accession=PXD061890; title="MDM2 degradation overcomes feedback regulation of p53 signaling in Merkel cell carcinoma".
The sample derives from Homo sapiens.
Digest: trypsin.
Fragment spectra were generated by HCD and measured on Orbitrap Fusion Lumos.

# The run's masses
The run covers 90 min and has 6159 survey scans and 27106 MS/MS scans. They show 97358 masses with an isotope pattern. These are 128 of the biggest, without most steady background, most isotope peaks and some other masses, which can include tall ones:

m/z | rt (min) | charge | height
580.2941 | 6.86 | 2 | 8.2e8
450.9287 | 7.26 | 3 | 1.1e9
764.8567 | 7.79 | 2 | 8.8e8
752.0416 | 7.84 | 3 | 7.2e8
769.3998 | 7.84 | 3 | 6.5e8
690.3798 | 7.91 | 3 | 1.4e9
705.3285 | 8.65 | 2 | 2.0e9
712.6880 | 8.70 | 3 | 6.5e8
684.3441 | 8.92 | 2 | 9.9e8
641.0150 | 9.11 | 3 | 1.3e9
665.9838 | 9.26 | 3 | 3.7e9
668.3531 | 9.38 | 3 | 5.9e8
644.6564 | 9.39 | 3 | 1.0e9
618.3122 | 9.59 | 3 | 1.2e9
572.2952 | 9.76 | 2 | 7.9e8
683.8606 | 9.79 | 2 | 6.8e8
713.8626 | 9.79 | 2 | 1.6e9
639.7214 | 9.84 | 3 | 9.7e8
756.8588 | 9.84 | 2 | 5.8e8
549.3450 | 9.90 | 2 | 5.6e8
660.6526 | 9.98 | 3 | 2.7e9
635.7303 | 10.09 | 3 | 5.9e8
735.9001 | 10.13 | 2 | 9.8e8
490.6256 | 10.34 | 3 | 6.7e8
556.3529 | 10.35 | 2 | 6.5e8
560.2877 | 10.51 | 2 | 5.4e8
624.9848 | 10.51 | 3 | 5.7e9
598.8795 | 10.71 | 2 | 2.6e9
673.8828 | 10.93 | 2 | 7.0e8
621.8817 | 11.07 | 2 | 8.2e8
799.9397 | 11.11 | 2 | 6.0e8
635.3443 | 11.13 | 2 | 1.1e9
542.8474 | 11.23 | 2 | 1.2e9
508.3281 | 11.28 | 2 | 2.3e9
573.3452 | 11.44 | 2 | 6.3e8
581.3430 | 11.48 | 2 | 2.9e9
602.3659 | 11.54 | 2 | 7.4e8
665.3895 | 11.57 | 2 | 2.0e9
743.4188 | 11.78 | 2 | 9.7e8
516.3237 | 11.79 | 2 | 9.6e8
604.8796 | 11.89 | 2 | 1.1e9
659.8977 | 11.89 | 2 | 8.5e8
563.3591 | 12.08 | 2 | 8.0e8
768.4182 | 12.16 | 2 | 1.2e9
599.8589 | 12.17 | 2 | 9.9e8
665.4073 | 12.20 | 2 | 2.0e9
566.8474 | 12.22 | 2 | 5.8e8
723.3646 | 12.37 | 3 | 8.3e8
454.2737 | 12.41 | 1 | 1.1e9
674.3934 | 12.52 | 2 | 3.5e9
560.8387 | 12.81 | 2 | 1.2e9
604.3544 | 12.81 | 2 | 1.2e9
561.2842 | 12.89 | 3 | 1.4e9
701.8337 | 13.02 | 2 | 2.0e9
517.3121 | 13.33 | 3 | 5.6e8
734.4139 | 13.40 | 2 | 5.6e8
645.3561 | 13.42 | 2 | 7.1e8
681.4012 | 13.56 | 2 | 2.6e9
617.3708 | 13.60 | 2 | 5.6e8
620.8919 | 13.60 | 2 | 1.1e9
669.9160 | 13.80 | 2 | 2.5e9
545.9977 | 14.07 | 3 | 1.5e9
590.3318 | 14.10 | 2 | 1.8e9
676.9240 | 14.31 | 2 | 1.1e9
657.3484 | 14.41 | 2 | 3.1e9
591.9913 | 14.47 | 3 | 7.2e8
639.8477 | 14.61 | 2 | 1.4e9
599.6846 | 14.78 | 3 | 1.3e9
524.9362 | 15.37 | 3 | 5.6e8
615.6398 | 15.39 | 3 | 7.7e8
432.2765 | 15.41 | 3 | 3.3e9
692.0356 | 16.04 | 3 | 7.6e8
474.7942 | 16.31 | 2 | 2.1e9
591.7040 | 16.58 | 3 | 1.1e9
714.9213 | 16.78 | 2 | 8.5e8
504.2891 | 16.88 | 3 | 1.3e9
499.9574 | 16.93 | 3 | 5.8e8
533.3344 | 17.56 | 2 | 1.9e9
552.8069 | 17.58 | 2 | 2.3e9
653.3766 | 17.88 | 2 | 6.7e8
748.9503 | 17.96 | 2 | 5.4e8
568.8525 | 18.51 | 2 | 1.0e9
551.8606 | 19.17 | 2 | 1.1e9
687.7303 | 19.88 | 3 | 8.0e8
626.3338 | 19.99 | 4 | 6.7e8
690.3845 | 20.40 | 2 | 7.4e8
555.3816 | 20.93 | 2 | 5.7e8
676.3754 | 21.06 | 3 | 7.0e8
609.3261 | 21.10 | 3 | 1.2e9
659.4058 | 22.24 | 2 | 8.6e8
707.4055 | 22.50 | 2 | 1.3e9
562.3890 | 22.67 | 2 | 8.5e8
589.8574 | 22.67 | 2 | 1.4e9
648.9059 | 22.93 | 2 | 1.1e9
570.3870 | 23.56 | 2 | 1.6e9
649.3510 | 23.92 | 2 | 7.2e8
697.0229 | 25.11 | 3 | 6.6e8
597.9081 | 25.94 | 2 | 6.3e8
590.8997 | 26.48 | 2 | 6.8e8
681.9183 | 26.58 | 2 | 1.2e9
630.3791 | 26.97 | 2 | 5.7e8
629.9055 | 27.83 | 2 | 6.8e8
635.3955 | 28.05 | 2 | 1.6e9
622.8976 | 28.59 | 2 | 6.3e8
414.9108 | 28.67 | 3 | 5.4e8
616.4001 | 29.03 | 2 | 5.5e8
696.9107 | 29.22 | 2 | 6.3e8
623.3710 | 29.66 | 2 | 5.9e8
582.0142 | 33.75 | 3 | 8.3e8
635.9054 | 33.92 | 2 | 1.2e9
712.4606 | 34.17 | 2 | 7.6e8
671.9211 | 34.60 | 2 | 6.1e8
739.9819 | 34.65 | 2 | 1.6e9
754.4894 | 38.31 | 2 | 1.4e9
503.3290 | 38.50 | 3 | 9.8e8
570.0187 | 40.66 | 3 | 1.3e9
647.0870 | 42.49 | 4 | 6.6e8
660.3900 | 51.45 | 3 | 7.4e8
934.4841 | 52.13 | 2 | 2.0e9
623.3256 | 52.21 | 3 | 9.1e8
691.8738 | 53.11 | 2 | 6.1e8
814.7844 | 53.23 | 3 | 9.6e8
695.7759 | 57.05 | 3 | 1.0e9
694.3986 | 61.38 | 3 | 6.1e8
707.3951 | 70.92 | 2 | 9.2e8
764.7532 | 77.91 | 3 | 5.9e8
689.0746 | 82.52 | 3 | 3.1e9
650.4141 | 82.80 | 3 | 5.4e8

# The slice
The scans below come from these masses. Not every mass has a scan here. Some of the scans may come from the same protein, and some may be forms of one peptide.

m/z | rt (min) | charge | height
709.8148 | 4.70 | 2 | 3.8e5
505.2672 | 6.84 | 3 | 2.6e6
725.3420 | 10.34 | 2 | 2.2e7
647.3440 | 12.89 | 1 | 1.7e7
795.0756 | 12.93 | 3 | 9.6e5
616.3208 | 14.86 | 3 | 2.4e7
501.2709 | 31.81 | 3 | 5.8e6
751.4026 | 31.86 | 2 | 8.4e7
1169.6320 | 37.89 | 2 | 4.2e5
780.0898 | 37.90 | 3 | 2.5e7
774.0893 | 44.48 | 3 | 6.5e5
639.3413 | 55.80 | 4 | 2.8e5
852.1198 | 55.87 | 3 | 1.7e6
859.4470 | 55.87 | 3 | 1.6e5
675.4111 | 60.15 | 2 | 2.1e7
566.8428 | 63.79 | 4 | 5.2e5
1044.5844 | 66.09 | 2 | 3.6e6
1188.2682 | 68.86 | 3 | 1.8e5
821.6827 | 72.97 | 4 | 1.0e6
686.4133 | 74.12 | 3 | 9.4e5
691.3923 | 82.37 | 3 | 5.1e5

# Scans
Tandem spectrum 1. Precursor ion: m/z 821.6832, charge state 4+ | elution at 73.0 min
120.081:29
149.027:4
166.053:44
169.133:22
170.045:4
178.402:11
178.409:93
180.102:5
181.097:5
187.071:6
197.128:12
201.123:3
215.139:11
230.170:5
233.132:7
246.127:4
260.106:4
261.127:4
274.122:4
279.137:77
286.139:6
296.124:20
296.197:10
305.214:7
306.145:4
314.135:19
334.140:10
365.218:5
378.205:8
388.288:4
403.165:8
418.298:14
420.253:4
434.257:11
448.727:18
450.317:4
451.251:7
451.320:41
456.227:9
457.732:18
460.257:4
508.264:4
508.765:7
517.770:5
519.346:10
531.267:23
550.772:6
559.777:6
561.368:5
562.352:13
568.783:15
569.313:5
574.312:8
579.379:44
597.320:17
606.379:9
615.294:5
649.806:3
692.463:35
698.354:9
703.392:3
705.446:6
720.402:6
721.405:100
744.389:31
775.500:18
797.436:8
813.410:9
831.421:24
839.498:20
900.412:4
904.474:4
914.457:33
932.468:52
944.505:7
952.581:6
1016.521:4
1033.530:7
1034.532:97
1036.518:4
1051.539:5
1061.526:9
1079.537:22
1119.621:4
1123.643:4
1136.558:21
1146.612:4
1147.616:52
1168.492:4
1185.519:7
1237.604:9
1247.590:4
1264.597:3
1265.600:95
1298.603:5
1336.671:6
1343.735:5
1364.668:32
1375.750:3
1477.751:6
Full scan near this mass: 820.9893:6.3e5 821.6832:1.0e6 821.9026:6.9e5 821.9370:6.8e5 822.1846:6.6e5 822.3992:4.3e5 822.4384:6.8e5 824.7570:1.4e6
Peak annotations:
int DPT-H2O 296.124
int PVV 296.197
tag ion 305.214
int DPT 314.135
int C[Carbamidomethyl]LE 403.165
b1 418.298
y4++ 420.253
y1 451.320
int PVVC[Carbamidomethyl] 456.227
b2 519.346
y2-H2O 561.368
y2-NH3 562.352
int PVVC[Carbamidomethyl]L 569.313
y2 579.379
b3 606.379
y3 692.463
int PVVC[Carbamidomethyl]LE 698.354
b4-H2O 703.392
b4 721.405
y4-CH4SO 775.500
y4 839.498
y5 952.581
b7-H2O 1016.521
b7 1034.532
a8 1119.621
y7 1123.643
b8 1147.616
b10 1343.735
y10-CH4SO 1375.750
ID: [TMTpro]-LTSDPTDIPVVC[Carbamidomethyl]LESDNGNIM[Oxidation]IQK[TMTpro]
P(correct): 99%
Protein: Ragulator complex protein LAMTOR5 (LAMTOR5, O43504)

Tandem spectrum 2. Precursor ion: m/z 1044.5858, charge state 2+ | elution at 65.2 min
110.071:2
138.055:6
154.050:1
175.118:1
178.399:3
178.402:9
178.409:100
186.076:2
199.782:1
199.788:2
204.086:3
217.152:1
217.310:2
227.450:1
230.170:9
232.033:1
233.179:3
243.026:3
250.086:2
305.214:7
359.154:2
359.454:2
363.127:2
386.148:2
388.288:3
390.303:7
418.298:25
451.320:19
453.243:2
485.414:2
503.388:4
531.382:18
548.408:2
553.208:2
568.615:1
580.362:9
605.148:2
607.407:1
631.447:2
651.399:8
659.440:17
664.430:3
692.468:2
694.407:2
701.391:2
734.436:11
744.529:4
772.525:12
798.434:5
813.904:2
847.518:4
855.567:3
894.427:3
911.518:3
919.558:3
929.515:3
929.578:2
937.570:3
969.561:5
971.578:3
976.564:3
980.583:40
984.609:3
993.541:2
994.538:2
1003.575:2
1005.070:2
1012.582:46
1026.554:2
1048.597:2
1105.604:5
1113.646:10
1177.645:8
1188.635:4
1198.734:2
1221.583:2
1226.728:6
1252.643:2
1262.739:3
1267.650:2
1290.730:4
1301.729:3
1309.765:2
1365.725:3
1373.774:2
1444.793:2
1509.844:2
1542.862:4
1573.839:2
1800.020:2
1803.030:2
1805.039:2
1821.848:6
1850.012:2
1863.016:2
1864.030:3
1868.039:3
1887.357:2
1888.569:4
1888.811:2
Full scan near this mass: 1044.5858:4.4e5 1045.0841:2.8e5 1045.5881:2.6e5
Peak annotations:
tag ion 305.214
a1 390.303
b1 418.298
y1 451.320
a2 503.388
b2 531.382
y2 580.362
a3 631.447
y3 651.399
b3 659.440
y4-CH4SO 734.436
a4 744.529
b4 772.525
y4 798.434
y5-CH4SO 847.518
b5-CH4SO 855.567
y5 911.518
b5 919.558
y6-CH4SO 976.564
b6-CH4SO 984.609
parent-CH4SO++ 1012.582
b6 1048.597
y7-CH4SO 1105.604
b7-CH4SO 1113.646
b7 1177.645
b8-CH4SO 1226.728
y8-CH4SO 1252.643
a8 1262.739
b8 1290.730
y9-CH4SO 1365.725
b9-CH4SO 1373.774
b10-CH4SO 1444.793
b11-CH4SO 1573.839
ID: [TMTpro]-LIQLM[Oxidation]EEIM[Oxidation]AEK[TMTpro]
P(correct): 99%
Protein: Probable ATP-dependent RNA helicase DDX17 (DDX17, Q92841)

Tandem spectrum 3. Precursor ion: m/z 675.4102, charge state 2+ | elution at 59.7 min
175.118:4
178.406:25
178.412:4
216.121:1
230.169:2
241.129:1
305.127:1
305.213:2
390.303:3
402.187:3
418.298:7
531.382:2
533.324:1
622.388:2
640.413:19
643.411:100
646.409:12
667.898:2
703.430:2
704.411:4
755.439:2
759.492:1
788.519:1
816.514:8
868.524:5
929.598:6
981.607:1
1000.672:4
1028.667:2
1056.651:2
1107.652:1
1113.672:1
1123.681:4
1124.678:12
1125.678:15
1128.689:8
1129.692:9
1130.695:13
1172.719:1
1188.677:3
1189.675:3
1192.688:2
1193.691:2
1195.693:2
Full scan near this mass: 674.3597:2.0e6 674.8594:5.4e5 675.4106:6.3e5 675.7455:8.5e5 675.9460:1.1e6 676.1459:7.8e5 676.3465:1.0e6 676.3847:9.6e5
Peak annotations:
y1 175.118
y2-NH3 305.127
tag ion 305.213
a1 390.303
b1 418.298
b2 531.382
y6-CH4SO 640.413
parent-CH4SO++ 643.411
b3 646.409
b4 703.430
y6 704.411
y7-CH4SO 755.439
a5 788.519
b5 816.514
y8-CH4SO 868.524
b6 929.598
a7 1000.672
b7 1028.667
ID: [TMTpro]-IIDGLLVM[Oxidation]R
P(correct): 99%
Protein: Peptidyl-prolyl cis-trans isomerase H (PPIH, O43447)

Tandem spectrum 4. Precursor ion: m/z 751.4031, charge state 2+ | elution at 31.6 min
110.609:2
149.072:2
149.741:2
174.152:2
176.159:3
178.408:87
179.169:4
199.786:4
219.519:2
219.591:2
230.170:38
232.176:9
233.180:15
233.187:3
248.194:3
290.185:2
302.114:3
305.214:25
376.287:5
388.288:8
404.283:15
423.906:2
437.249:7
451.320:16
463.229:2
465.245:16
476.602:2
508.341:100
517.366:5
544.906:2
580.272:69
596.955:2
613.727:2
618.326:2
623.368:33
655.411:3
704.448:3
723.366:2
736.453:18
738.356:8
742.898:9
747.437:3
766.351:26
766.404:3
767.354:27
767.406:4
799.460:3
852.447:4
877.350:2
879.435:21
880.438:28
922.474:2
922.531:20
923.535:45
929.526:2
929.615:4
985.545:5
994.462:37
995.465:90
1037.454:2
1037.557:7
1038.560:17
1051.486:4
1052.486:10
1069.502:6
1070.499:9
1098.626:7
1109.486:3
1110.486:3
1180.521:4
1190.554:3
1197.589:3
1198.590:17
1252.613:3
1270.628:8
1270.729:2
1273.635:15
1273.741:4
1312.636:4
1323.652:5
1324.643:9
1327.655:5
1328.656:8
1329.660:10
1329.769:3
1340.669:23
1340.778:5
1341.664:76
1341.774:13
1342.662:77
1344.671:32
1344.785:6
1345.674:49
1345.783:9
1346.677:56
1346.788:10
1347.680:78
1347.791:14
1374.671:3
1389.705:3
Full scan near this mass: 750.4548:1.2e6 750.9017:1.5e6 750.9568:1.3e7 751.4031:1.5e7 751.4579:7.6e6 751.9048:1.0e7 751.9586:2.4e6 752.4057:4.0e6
Peak annotations:
tag ion 305.214
a1 437.249
y1 451.320
b1 465.245
y2 508.341
b2 580.272
y3 623.368
y4 736.453
a3 738.356
b3 766.351
b4 879.435
y5 922.531
b5 994.462
y6 1037.557
b6 1051.486
ID: [TMTpro]-C[Carbamidomethyl]DWLDGK[TMTpro]
P(correct): 99%
Protein: Peptidyl-prolyl cis-trans isomerase H (PPIH, O43447)

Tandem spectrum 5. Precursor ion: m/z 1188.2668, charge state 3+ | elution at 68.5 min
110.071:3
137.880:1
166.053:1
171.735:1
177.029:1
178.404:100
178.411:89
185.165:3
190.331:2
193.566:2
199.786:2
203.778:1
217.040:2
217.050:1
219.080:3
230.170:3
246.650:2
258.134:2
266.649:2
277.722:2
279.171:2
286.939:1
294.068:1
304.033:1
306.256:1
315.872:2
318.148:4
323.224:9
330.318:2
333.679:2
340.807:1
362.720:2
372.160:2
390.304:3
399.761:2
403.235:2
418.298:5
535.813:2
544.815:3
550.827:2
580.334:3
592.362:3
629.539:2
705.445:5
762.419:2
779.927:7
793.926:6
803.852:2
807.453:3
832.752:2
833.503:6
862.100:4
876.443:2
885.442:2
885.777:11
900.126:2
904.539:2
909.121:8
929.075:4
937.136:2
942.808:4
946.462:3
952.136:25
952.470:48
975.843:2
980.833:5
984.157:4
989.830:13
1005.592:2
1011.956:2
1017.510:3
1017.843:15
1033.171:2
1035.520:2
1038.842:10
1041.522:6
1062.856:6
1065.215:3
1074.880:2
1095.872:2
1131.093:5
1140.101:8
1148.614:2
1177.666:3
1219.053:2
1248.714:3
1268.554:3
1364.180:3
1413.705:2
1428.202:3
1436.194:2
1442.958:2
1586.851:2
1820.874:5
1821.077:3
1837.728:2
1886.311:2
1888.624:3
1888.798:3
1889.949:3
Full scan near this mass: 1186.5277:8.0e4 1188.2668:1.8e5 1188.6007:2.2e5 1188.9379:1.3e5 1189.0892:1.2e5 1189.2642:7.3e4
Peak annotations: none made
ID: no peptide assigned

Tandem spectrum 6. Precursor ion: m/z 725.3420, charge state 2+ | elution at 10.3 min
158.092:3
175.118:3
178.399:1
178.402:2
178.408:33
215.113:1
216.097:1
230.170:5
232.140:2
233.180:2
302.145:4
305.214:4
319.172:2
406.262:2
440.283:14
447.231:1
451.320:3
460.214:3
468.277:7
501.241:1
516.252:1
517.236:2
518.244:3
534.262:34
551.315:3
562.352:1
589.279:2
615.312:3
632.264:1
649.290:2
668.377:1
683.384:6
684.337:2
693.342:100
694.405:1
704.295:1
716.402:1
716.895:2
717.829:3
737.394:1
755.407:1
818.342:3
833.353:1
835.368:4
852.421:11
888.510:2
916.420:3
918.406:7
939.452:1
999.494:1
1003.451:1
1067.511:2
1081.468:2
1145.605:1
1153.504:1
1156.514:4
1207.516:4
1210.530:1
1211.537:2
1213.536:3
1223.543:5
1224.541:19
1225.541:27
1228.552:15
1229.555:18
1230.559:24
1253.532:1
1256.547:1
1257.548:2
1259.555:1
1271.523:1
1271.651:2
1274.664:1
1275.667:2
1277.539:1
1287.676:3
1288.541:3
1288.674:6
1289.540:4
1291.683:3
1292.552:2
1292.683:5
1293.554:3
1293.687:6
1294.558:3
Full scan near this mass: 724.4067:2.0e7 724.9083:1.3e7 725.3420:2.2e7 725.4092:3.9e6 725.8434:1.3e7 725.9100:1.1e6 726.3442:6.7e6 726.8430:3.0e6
Peak annotations:
y1-NH3 158.092
y1 175.118
y2-NH3 215.113
y2 232.140
y3-NH3 302.145
tag ion 305.214
y3 319.172
a1 440.283
y4 447.231
b1 468.277
y5-H2O 516.252
y5-NH3 517.236
y5 534.262
b2-CH4SO 551.315
b2 615.312
y6-NH3 632.264
y6 649.290
parent-CH4SO++ 693.342
b3-CH4SO 737.394
y7-NH3 818.342
y7 835.368
b4-CH4SO 852.421
b4 916.420
y8-CH4SO 918.406
b5-CH4SO 939.452
b5 1003.451
b6-CH4SO 1067.511
b8-H2O 1257.548
ID: [TMTpro]-YM[Oxidation]WDSQSGR
P(correct): 99%
Protein: mRNA turnover protein 4 homolog (MRTO4, Q9UKD2)

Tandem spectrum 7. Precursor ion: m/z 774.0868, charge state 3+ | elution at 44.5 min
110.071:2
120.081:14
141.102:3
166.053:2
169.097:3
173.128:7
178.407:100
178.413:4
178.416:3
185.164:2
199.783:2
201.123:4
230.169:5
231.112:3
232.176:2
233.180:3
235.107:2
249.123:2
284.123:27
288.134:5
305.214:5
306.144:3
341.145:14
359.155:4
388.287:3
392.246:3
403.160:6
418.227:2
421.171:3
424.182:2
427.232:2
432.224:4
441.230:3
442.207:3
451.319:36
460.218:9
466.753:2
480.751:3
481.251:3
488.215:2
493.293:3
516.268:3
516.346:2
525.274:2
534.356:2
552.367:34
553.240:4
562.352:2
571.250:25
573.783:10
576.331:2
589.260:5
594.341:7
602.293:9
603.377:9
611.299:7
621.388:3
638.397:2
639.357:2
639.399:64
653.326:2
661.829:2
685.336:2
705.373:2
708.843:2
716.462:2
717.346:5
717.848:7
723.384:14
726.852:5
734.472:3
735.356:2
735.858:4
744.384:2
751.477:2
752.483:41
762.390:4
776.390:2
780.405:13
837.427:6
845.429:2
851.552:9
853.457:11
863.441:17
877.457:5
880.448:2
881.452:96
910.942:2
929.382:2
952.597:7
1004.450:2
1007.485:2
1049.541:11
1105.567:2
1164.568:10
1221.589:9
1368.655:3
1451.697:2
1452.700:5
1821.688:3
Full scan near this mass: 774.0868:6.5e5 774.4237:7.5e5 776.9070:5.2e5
Peak annotations:
Imm-F 120.081
int PA-CO 141.102
int PA 169.097
int TV-CO 173.128
int TV 201.123
int FT-H2O 231.112
int FT 249.123
int PAD 284.123
int GFT-H2O 288.134
tag ion 305.214
int GFT 306.144
int PADG 341.145
b1 392.246
int DGFT 421.171
y1 451.319
int PADGF 488.215
b2 493.293
y2-H2O 534.356
y2 552.367
b3-H2O 576.331
int PADGFT 589.260
b3 594.341
y3-H2O 621.388
y3 639.399
b4-H2O 705.373
b4 723.384
y4-H2O 734.472
y4 752.483
b5-H2O 762.390
b5 780.405
y5 851.552
a6 853.457
b6-H2O 863.441
b6 881.452
y6 952.597
b8 1049.541
b9 1164.568
b10 1221.589
b11 1368.655
b12-H2O 1451.697
ID: [TMTpro]-STTEGTPADGFTVLSTK[TMTpro]
P(correct): 99%
Protein: Core histone macro-H2A.1 (MACROH2A1, O75367)

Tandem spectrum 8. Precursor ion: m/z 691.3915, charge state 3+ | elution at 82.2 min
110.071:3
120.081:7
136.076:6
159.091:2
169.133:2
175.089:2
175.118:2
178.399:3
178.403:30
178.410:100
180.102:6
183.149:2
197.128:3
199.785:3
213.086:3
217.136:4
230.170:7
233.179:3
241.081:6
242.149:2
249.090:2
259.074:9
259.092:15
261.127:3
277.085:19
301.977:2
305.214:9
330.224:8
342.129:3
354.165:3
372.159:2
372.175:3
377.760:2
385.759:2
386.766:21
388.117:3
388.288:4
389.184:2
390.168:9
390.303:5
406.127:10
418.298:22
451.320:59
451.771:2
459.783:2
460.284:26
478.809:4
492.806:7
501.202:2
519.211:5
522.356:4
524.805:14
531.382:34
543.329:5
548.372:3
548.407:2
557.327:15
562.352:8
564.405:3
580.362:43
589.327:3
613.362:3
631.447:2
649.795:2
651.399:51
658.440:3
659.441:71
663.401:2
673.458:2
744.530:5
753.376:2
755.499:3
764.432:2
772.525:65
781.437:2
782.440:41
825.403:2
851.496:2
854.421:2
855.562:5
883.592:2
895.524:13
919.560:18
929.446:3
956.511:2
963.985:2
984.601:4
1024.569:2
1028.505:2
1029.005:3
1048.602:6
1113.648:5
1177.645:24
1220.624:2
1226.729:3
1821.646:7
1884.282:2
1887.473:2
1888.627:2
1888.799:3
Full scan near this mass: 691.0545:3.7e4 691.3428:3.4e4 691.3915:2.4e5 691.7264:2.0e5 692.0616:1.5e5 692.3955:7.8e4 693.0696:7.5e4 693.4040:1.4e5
Relative to scan 2, this peptide measures about 16.00 Da lighter. Shared peaks include that scan's b3, b4, b5, b6, b7, y1, y2 and y3. Moved by the same mass: scan 2's y4 to 782.440, y5 to 895.524.
Peak annotations:
int EE-H2O 241.081
int IQ 242.149
int M[Oxidation]E-CO 249.090
int M[Oxidation]E-H2O 259.074
int EE 259.092
int LM[Oxidation] 261.127
int M[Oxidation]E 277.085
tag ion 305.214
int EEI-H2O 354.165
int LM[Oxidation]E-H2O 372.159
int EEI 372.175
int M[Oxidation]EE-H2O 388.117
int QLM[Oxidation] 389.184
int LM[Oxidation]E 390.168
a1 390.303
int M[Oxidation]EE 406.127
b1 418.298
y1 451.320
int LM[Oxidation]EE 519.211
b2 531.382
y2-H2O 562.352
y2 580.362
a3 631.447
y3 651.399
b3 659.441
a4 744.530
b4-NH3 755.499
y4-H2O 764.432
b4 772.525
y4 782.440
b5-CH4SO 855.562
y5 895.524
b5 919.560
b6-CH4SO 984.601
y6 1024.569
b6 1048.602
b7-CH4SO 1113.648
b7 1177.645
b8-CH4SO 1226.729
ID: [TMTpro]-LIQLM[Oxidation]EEIMAEK[TMTpro]
P(correct): 99%
Protein: Probable ATP-dependent RNA helicase DDX17 (DDX17, Q92841)

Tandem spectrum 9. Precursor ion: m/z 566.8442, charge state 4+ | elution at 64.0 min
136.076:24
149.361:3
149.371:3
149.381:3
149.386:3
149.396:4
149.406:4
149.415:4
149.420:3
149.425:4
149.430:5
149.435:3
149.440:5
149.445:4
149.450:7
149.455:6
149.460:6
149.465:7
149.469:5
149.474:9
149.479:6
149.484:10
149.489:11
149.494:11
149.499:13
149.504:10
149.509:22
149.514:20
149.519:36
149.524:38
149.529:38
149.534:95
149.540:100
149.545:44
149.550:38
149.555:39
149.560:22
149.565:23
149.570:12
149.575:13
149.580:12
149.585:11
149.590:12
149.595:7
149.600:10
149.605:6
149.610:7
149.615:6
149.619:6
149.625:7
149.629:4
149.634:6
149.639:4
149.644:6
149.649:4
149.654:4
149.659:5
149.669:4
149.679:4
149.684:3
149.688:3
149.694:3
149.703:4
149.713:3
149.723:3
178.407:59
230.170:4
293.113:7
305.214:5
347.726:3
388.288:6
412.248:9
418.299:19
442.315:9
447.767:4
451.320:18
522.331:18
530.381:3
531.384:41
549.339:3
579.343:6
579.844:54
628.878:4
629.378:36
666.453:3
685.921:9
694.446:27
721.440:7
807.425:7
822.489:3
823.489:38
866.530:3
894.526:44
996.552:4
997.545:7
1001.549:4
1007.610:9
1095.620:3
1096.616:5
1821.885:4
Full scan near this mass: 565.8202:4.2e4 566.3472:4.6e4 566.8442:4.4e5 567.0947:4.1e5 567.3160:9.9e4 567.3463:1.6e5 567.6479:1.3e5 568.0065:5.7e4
Peak annotations:
Imm-Y 136.076
tag ion 305.214
b1 418.299
y2++ 442.315
y1 451.320
y3++ 522.331
b2 531.384
y4++ 579.844
y5++ 629.378
a3 666.453
y6++ 685.921
b3 694.446
y7++ 721.440
b4 823.489
a5 866.530
b5 894.526
b6 1007.610
ID: [TMTpro]-LLYEALVDC[Carbamidomethyl]K[TMTpro]K[TMTpro]
P(correct): 99%
Protein: Eukaryotic translation initiation factor 3 subunit M (EIF3M, Q7L2H7)

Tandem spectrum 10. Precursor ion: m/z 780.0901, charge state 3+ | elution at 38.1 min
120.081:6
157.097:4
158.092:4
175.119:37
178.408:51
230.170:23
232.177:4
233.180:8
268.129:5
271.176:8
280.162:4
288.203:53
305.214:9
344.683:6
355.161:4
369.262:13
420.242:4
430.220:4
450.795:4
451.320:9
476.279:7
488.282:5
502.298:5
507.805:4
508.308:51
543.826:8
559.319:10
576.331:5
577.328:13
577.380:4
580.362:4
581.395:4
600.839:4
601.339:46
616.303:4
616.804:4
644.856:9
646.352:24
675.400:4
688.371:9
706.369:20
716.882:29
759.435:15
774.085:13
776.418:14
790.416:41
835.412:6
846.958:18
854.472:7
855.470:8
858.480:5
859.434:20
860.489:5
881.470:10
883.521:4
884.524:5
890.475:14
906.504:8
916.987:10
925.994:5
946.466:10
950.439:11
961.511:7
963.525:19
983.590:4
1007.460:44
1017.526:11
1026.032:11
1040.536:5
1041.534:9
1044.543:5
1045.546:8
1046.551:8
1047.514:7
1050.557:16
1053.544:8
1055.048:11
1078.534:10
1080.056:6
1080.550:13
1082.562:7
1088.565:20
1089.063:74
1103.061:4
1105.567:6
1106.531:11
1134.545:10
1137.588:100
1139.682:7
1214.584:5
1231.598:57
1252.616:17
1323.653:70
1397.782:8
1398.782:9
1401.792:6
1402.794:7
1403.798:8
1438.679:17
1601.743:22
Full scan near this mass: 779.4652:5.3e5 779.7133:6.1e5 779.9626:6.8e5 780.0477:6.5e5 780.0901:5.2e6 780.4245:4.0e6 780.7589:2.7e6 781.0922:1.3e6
Peak annotations:
Imm-F 120.081
y1-NH3 158.092
y1 175.119
y2-NH3 271.176
y5++ 280.162
y2 288.203
tag ion 305.214
b1++ 369.262
b2++ 450.795
y4 488.282
b3++ 508.308
b4++ 543.826
y5 559.319
b5++ 601.339
b6++ 644.856
y6 646.352
b7++ 688.371
b8++ 716.882
y7 759.435
parent-H2O+++ 774.085
b9++ 790.416
b10++ 846.958
b11-H2O++ 881.470
b11++ 890.475
y8 906.504
b12-H2O++ 916.987
b12++ 925.994
b13++ 961.511
y9 963.525
b14-NH3++ 1017.526
b14++ 1026.032
y10 1050.557
y11 1137.588
y12 1252.616
y13 1323.653
y14 1438.679
y15 1601.743
ID: [TMTpro]-K[TMTpro]YDADSSGFISAAELR
P(correct): 99%
Protein: Secretagogin (SCGN, O76038)

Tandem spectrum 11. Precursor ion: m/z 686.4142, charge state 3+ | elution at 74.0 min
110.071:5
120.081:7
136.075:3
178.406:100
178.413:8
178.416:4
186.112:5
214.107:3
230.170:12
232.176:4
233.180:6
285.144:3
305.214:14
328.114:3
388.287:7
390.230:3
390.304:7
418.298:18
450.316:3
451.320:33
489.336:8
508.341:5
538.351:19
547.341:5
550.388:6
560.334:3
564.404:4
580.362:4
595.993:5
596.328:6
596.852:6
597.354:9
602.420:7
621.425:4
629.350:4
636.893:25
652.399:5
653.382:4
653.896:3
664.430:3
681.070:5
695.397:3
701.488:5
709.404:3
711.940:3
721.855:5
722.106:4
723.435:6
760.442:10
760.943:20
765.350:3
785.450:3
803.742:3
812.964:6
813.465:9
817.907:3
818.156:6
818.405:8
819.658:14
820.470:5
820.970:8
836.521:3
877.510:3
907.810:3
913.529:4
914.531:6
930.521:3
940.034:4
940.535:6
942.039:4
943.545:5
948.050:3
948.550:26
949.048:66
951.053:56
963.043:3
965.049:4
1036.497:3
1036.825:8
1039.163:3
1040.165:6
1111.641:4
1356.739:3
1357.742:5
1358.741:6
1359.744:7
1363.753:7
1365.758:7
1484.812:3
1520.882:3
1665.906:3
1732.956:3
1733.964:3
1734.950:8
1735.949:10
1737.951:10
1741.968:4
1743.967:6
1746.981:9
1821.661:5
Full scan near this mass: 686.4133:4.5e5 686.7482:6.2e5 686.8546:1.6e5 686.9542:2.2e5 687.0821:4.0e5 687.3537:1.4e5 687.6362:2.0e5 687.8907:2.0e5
Peak annotations:
tag ion 305.214
a1 390.304
b1 418.298
y1 451.320
b2 489.336
y2 538.351
b3 602.420
b4 701.488
y12++ 820.470
y12++ M+1 820.970
y9 1356.739
y9 M+1 1357.742
y9 M+2 1358.741
y9 M+3 1359.744
ID: [TMTpro]-LALVNNLQIVDSK[TMTpro], carrying a sodium ion in place of a proton (+21.982 Da) at an undetermined site
P(correct): 35%
Close rivals: anything else [65%]
Protein: RAB11-binding protein RELCH (RELCH, Q9P260), if the peptide is right

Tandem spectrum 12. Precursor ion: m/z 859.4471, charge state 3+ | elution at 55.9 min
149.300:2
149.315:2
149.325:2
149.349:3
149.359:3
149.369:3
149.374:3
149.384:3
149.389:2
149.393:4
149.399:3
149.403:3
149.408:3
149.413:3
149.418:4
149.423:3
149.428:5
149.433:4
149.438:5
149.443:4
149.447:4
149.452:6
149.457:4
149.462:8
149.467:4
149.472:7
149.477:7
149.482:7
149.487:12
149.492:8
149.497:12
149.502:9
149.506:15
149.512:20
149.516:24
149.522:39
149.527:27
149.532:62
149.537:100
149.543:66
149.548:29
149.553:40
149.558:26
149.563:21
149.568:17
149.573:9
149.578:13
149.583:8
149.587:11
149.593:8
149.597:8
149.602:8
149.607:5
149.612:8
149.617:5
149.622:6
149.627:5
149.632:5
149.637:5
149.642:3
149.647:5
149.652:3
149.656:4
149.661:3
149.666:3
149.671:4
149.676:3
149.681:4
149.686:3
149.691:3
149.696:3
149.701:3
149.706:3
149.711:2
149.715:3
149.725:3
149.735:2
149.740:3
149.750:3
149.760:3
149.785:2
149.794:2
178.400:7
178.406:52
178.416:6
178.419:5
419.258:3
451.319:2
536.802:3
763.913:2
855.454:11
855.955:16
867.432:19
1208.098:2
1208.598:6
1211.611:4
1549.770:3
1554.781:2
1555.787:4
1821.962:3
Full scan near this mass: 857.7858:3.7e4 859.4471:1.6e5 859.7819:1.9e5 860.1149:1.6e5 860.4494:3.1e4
Peak annotations: none made
ID: none found

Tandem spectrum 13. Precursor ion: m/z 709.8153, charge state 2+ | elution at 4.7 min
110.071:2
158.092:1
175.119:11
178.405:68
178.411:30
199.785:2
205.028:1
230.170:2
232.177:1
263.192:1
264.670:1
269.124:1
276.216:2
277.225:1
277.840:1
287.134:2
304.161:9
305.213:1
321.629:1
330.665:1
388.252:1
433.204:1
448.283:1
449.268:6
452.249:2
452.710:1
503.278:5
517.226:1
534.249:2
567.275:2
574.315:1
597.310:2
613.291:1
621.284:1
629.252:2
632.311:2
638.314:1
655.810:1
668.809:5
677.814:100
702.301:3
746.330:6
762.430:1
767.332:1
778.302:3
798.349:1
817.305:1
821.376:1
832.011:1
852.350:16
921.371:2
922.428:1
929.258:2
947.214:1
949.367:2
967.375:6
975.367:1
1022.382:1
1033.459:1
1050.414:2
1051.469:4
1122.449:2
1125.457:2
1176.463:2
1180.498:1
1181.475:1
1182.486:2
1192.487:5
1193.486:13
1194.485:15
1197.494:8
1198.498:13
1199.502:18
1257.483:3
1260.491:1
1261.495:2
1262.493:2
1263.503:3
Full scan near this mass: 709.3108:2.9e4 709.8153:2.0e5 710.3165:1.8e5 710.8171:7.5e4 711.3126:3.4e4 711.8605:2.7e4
Peak annotations:
y1-NH3 158.092
y1 175.119
y2-NH3 287.134
y2 304.161
tag ion 305.213
y3 433.204
b1 452.249
b2-CH4SO 503.278
y4-NH3 517.226
y4 534.249
b2 567.275
b3-CH4SO 574.315
y5 621.284
b3 638.314
parent-CH4SO++ 677.814
b4 798.349
b5-CH4SO 821.376
y7 852.350
b6-CH4SO 922.428
y8-H2O 949.367
y8 967.375
b7-CH4SO 1051.469
ID: [TMTpro]-M[Oxidation]DAC[Carbamidomethyl]STEER
P(correct): 90%
Protein: Secretagogin (SCGN, O76038)

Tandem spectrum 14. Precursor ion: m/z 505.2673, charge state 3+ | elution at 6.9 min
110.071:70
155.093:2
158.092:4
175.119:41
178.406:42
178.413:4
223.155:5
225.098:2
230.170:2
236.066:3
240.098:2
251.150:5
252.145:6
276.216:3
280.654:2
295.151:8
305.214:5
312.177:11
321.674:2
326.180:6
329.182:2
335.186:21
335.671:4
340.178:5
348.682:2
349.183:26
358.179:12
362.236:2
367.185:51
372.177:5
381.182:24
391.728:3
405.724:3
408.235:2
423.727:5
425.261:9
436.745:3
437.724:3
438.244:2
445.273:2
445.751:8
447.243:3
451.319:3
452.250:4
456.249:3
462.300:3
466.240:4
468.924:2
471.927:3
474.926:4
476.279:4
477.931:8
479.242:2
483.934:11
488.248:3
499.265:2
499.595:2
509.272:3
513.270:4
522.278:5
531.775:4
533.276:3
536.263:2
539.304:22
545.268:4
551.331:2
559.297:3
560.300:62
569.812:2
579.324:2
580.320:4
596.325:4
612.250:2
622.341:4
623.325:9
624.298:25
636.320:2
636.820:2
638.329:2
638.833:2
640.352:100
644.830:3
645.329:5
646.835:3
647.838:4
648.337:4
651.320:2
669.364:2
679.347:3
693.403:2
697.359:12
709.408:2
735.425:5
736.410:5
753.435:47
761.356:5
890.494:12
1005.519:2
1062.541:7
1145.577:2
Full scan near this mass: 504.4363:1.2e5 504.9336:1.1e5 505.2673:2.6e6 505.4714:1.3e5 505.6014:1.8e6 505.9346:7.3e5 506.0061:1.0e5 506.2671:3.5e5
Peak annotations:
Imm-H 110.071
y1-NH3 158.092
y1 175.119
int HL-CO 223.155
int HL 251.150
y2-NH3 295.151
tag ion 305.214
y2 312.177
int LTN 329.182
b4-H2O++ 372.177
b4++ 381.182
y3-NH3 408.235
y3 425.261
y7-H2O++ 436.745
b5++ 437.724
b2-CH4SO 445.273
y7++ 445.751
b1 452.250
int HLTN 466.240
b6-H2O++ 479.242
parent-CH4SO+++ 483.934
b6++ 488.248
parent-H2O+++ 499.265
parent-NH3+++ 499.595
b2 509.272
y4-NH3 522.278
y9++ 531.775
b7-H2O++ 536.263
y4 539.304
b7++ 545.268
b3-CH4SO 560.300
y5-H2O 622.341
y5-NH3 623.325
b3 624.298
y5 640.352
b4-CH4SO 697.359
y6-H2O 735.425
y6-NH3 736.410
y6 753.435
b4 761.356
y7 890.494
y8 1005.519
y9 1062.541
ID: [TMTpro]-M[Oxidation]GDHLTNLHR
P(correct): 99%
Protein: Ferritin light chain (FTL, P02792)

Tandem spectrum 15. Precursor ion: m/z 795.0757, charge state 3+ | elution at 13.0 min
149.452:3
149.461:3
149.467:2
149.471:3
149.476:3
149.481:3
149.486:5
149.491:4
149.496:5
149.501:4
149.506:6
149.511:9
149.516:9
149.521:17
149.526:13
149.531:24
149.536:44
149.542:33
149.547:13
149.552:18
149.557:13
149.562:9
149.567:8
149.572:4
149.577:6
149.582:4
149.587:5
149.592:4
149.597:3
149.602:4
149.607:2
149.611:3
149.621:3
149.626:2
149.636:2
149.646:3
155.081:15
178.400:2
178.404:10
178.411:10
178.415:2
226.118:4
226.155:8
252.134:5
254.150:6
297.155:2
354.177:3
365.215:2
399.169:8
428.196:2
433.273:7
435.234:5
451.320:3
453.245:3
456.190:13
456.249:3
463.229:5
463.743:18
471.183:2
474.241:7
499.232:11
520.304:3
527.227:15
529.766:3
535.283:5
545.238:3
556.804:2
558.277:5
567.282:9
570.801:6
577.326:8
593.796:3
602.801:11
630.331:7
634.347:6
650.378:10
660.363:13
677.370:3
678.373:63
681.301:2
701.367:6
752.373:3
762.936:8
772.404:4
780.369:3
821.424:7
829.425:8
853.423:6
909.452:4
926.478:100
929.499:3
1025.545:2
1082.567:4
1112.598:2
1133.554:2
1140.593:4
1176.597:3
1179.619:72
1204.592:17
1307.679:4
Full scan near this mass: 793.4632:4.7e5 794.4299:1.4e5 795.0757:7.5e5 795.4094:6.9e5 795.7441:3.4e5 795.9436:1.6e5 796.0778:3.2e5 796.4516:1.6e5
Peak annotations:
int GAP 226.118
int PPG 252.134
int PGV 254.150
int PGAA 297.155
int PGAAG 354.177
int PPGM[Oxidation] 399.169
b1 433.273
int PGAAGV 453.245
int PPGM[Oxidation]G 456.190
y12++ 463.743
y6 474.241
b2 520.304
int PPGM[Oxidation]GA 527.227
b3 577.326
y8 630.331
a4 650.378
b4-H2O 660.363
b4 678.373
y9 701.367
y10 772.404
y21-CH4SO++ 821.424
y11 829.425
y21++ 853.423
y12-NH3 909.452
y12 926.478
b7 929.499
y13 1025.545
y14 1082.567
b9 1133.554
b10-CH4SO 1140.593
a10 1176.597
y15 1179.619
b10 1204.592
y17 1307.679
ID: [TMTpro]-QSGTPPGM[Oxidation]GAPGVPGAAGVGGAGGR
P(correct): 99%
Protein: RAB11-binding protein RELCH (RELCH, Q9P260)

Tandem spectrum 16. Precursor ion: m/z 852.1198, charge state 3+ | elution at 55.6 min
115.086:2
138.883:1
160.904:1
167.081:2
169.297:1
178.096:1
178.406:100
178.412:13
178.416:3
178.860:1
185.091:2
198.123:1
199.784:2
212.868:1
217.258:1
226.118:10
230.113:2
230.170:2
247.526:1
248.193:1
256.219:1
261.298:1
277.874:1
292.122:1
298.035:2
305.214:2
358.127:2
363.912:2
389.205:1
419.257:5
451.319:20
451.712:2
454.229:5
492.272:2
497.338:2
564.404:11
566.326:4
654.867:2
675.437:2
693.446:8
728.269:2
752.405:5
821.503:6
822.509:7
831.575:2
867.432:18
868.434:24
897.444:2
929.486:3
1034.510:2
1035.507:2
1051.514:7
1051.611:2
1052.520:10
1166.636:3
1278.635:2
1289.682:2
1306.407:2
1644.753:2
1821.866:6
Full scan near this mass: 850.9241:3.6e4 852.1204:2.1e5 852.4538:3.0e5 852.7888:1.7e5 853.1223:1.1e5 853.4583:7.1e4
Peak annotations:
tag ion 305.214
b1 419.257
y1 451.319
int PQLD 454.229
y2 564.404
b2 566.326
y3-H2O 675.437
y3 693.446
b3 752.405
y4 821.503
b4 867.432
b6 1051.514
ID: [TMTpro]-NFWDPSPQLDTQQEIK[TMTpro]
P(correct): 99%
Protein: WD repeat-containing protein 41 (WDR41, Q9HAD4)

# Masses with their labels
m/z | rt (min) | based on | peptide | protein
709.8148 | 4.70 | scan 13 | [TMTpro]-M[Oxidation]DAC[Carbamidomethyl]STEER | SCGN
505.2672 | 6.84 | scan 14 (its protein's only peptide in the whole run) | [TMTpro]-M[Oxidation]GDHLTNLHR | FTL (rests on one peptide)
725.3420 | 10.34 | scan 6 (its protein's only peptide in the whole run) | [TMTpro]-YM[Oxidation]WDSQSGR | MRTO4 (rests on one peptide)
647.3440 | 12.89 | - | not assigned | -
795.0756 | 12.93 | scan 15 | [TMTpro]-QSGTPPGM[Oxidation]GAPGVPGAAGVGGAGGR | RELCH
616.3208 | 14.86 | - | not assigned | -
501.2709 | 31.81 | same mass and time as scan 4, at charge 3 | [TMTpro]-C[Carbamidomethyl]DWLDGK[TMTpro] | PPIH
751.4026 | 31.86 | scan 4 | [TMTpro]-C[Carbamidomethyl]DWLDGK[TMTpro] | PPIH
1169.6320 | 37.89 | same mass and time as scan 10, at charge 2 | [TMTpro]-K[TMTpro]YDADSSGFISAAELR | SCGN
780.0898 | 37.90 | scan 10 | [TMTpro]-K[TMTpro]YDADSSGFISAAELR | SCGN
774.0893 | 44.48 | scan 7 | [TMTpro]-STTEGTPADGFTVLSTK[TMTpro] | MACROH2A1
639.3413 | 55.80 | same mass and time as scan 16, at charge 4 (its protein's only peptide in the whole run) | [TMTpro]-NFWDPSPQLDTQQEIK[TMTpro] | WDR41 (rests on one peptide)
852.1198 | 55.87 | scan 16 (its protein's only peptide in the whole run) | [TMTpro]-NFWDPSPQLDTQQEIK[TMTpro] | WDR41 (rests on one peptide)
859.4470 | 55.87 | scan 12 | not assigned | -
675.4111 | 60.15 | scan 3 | [TMTpro]-IIDGLLVM[Oxidation]R | PPIH
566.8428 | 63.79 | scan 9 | [TMTpro]-LLYEALVDC[Carbamidomethyl]K[TMTpro]K[TMTpro] | EIF3M
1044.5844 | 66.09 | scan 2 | [TMTpro]-LIQLM[Oxidation]EEIM[Oxidation]AEK[TMTpro] | DDX17
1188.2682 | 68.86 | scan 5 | not assigned | -
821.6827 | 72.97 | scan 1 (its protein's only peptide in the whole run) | [TMTpro]-LTSDPTDIPVVC[Carbamidomethyl]LESDNGNIM[Oxidation]IQK[TMTpro] | LAMTOR5 (rests on one peptide)
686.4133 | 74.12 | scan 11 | [TMTpro]-LALVNNLQIVDSK[TMTpro] and a sodium ion in place of a proton (+21.982 Da), position not fixed by the fragments (only a guess) | RELCH, if the peptide is right
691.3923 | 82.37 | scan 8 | [TMTpro]-LIQLM[Oxidation]EEIMAEK[TMTpro] | DDX17

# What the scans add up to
- Scans 3 and 4: 2 peptides of Peptidyl-prolyl cis-trans isomerase H (PPIH, O43447). These scans cover residues 131-137 and 144-152 of its 177 residues.
- Scans 10 and 13: 2 peptides of Secretagogin (SCGN, O76038). These scans cover residues 116-131 and 190-198 of its 276 residues.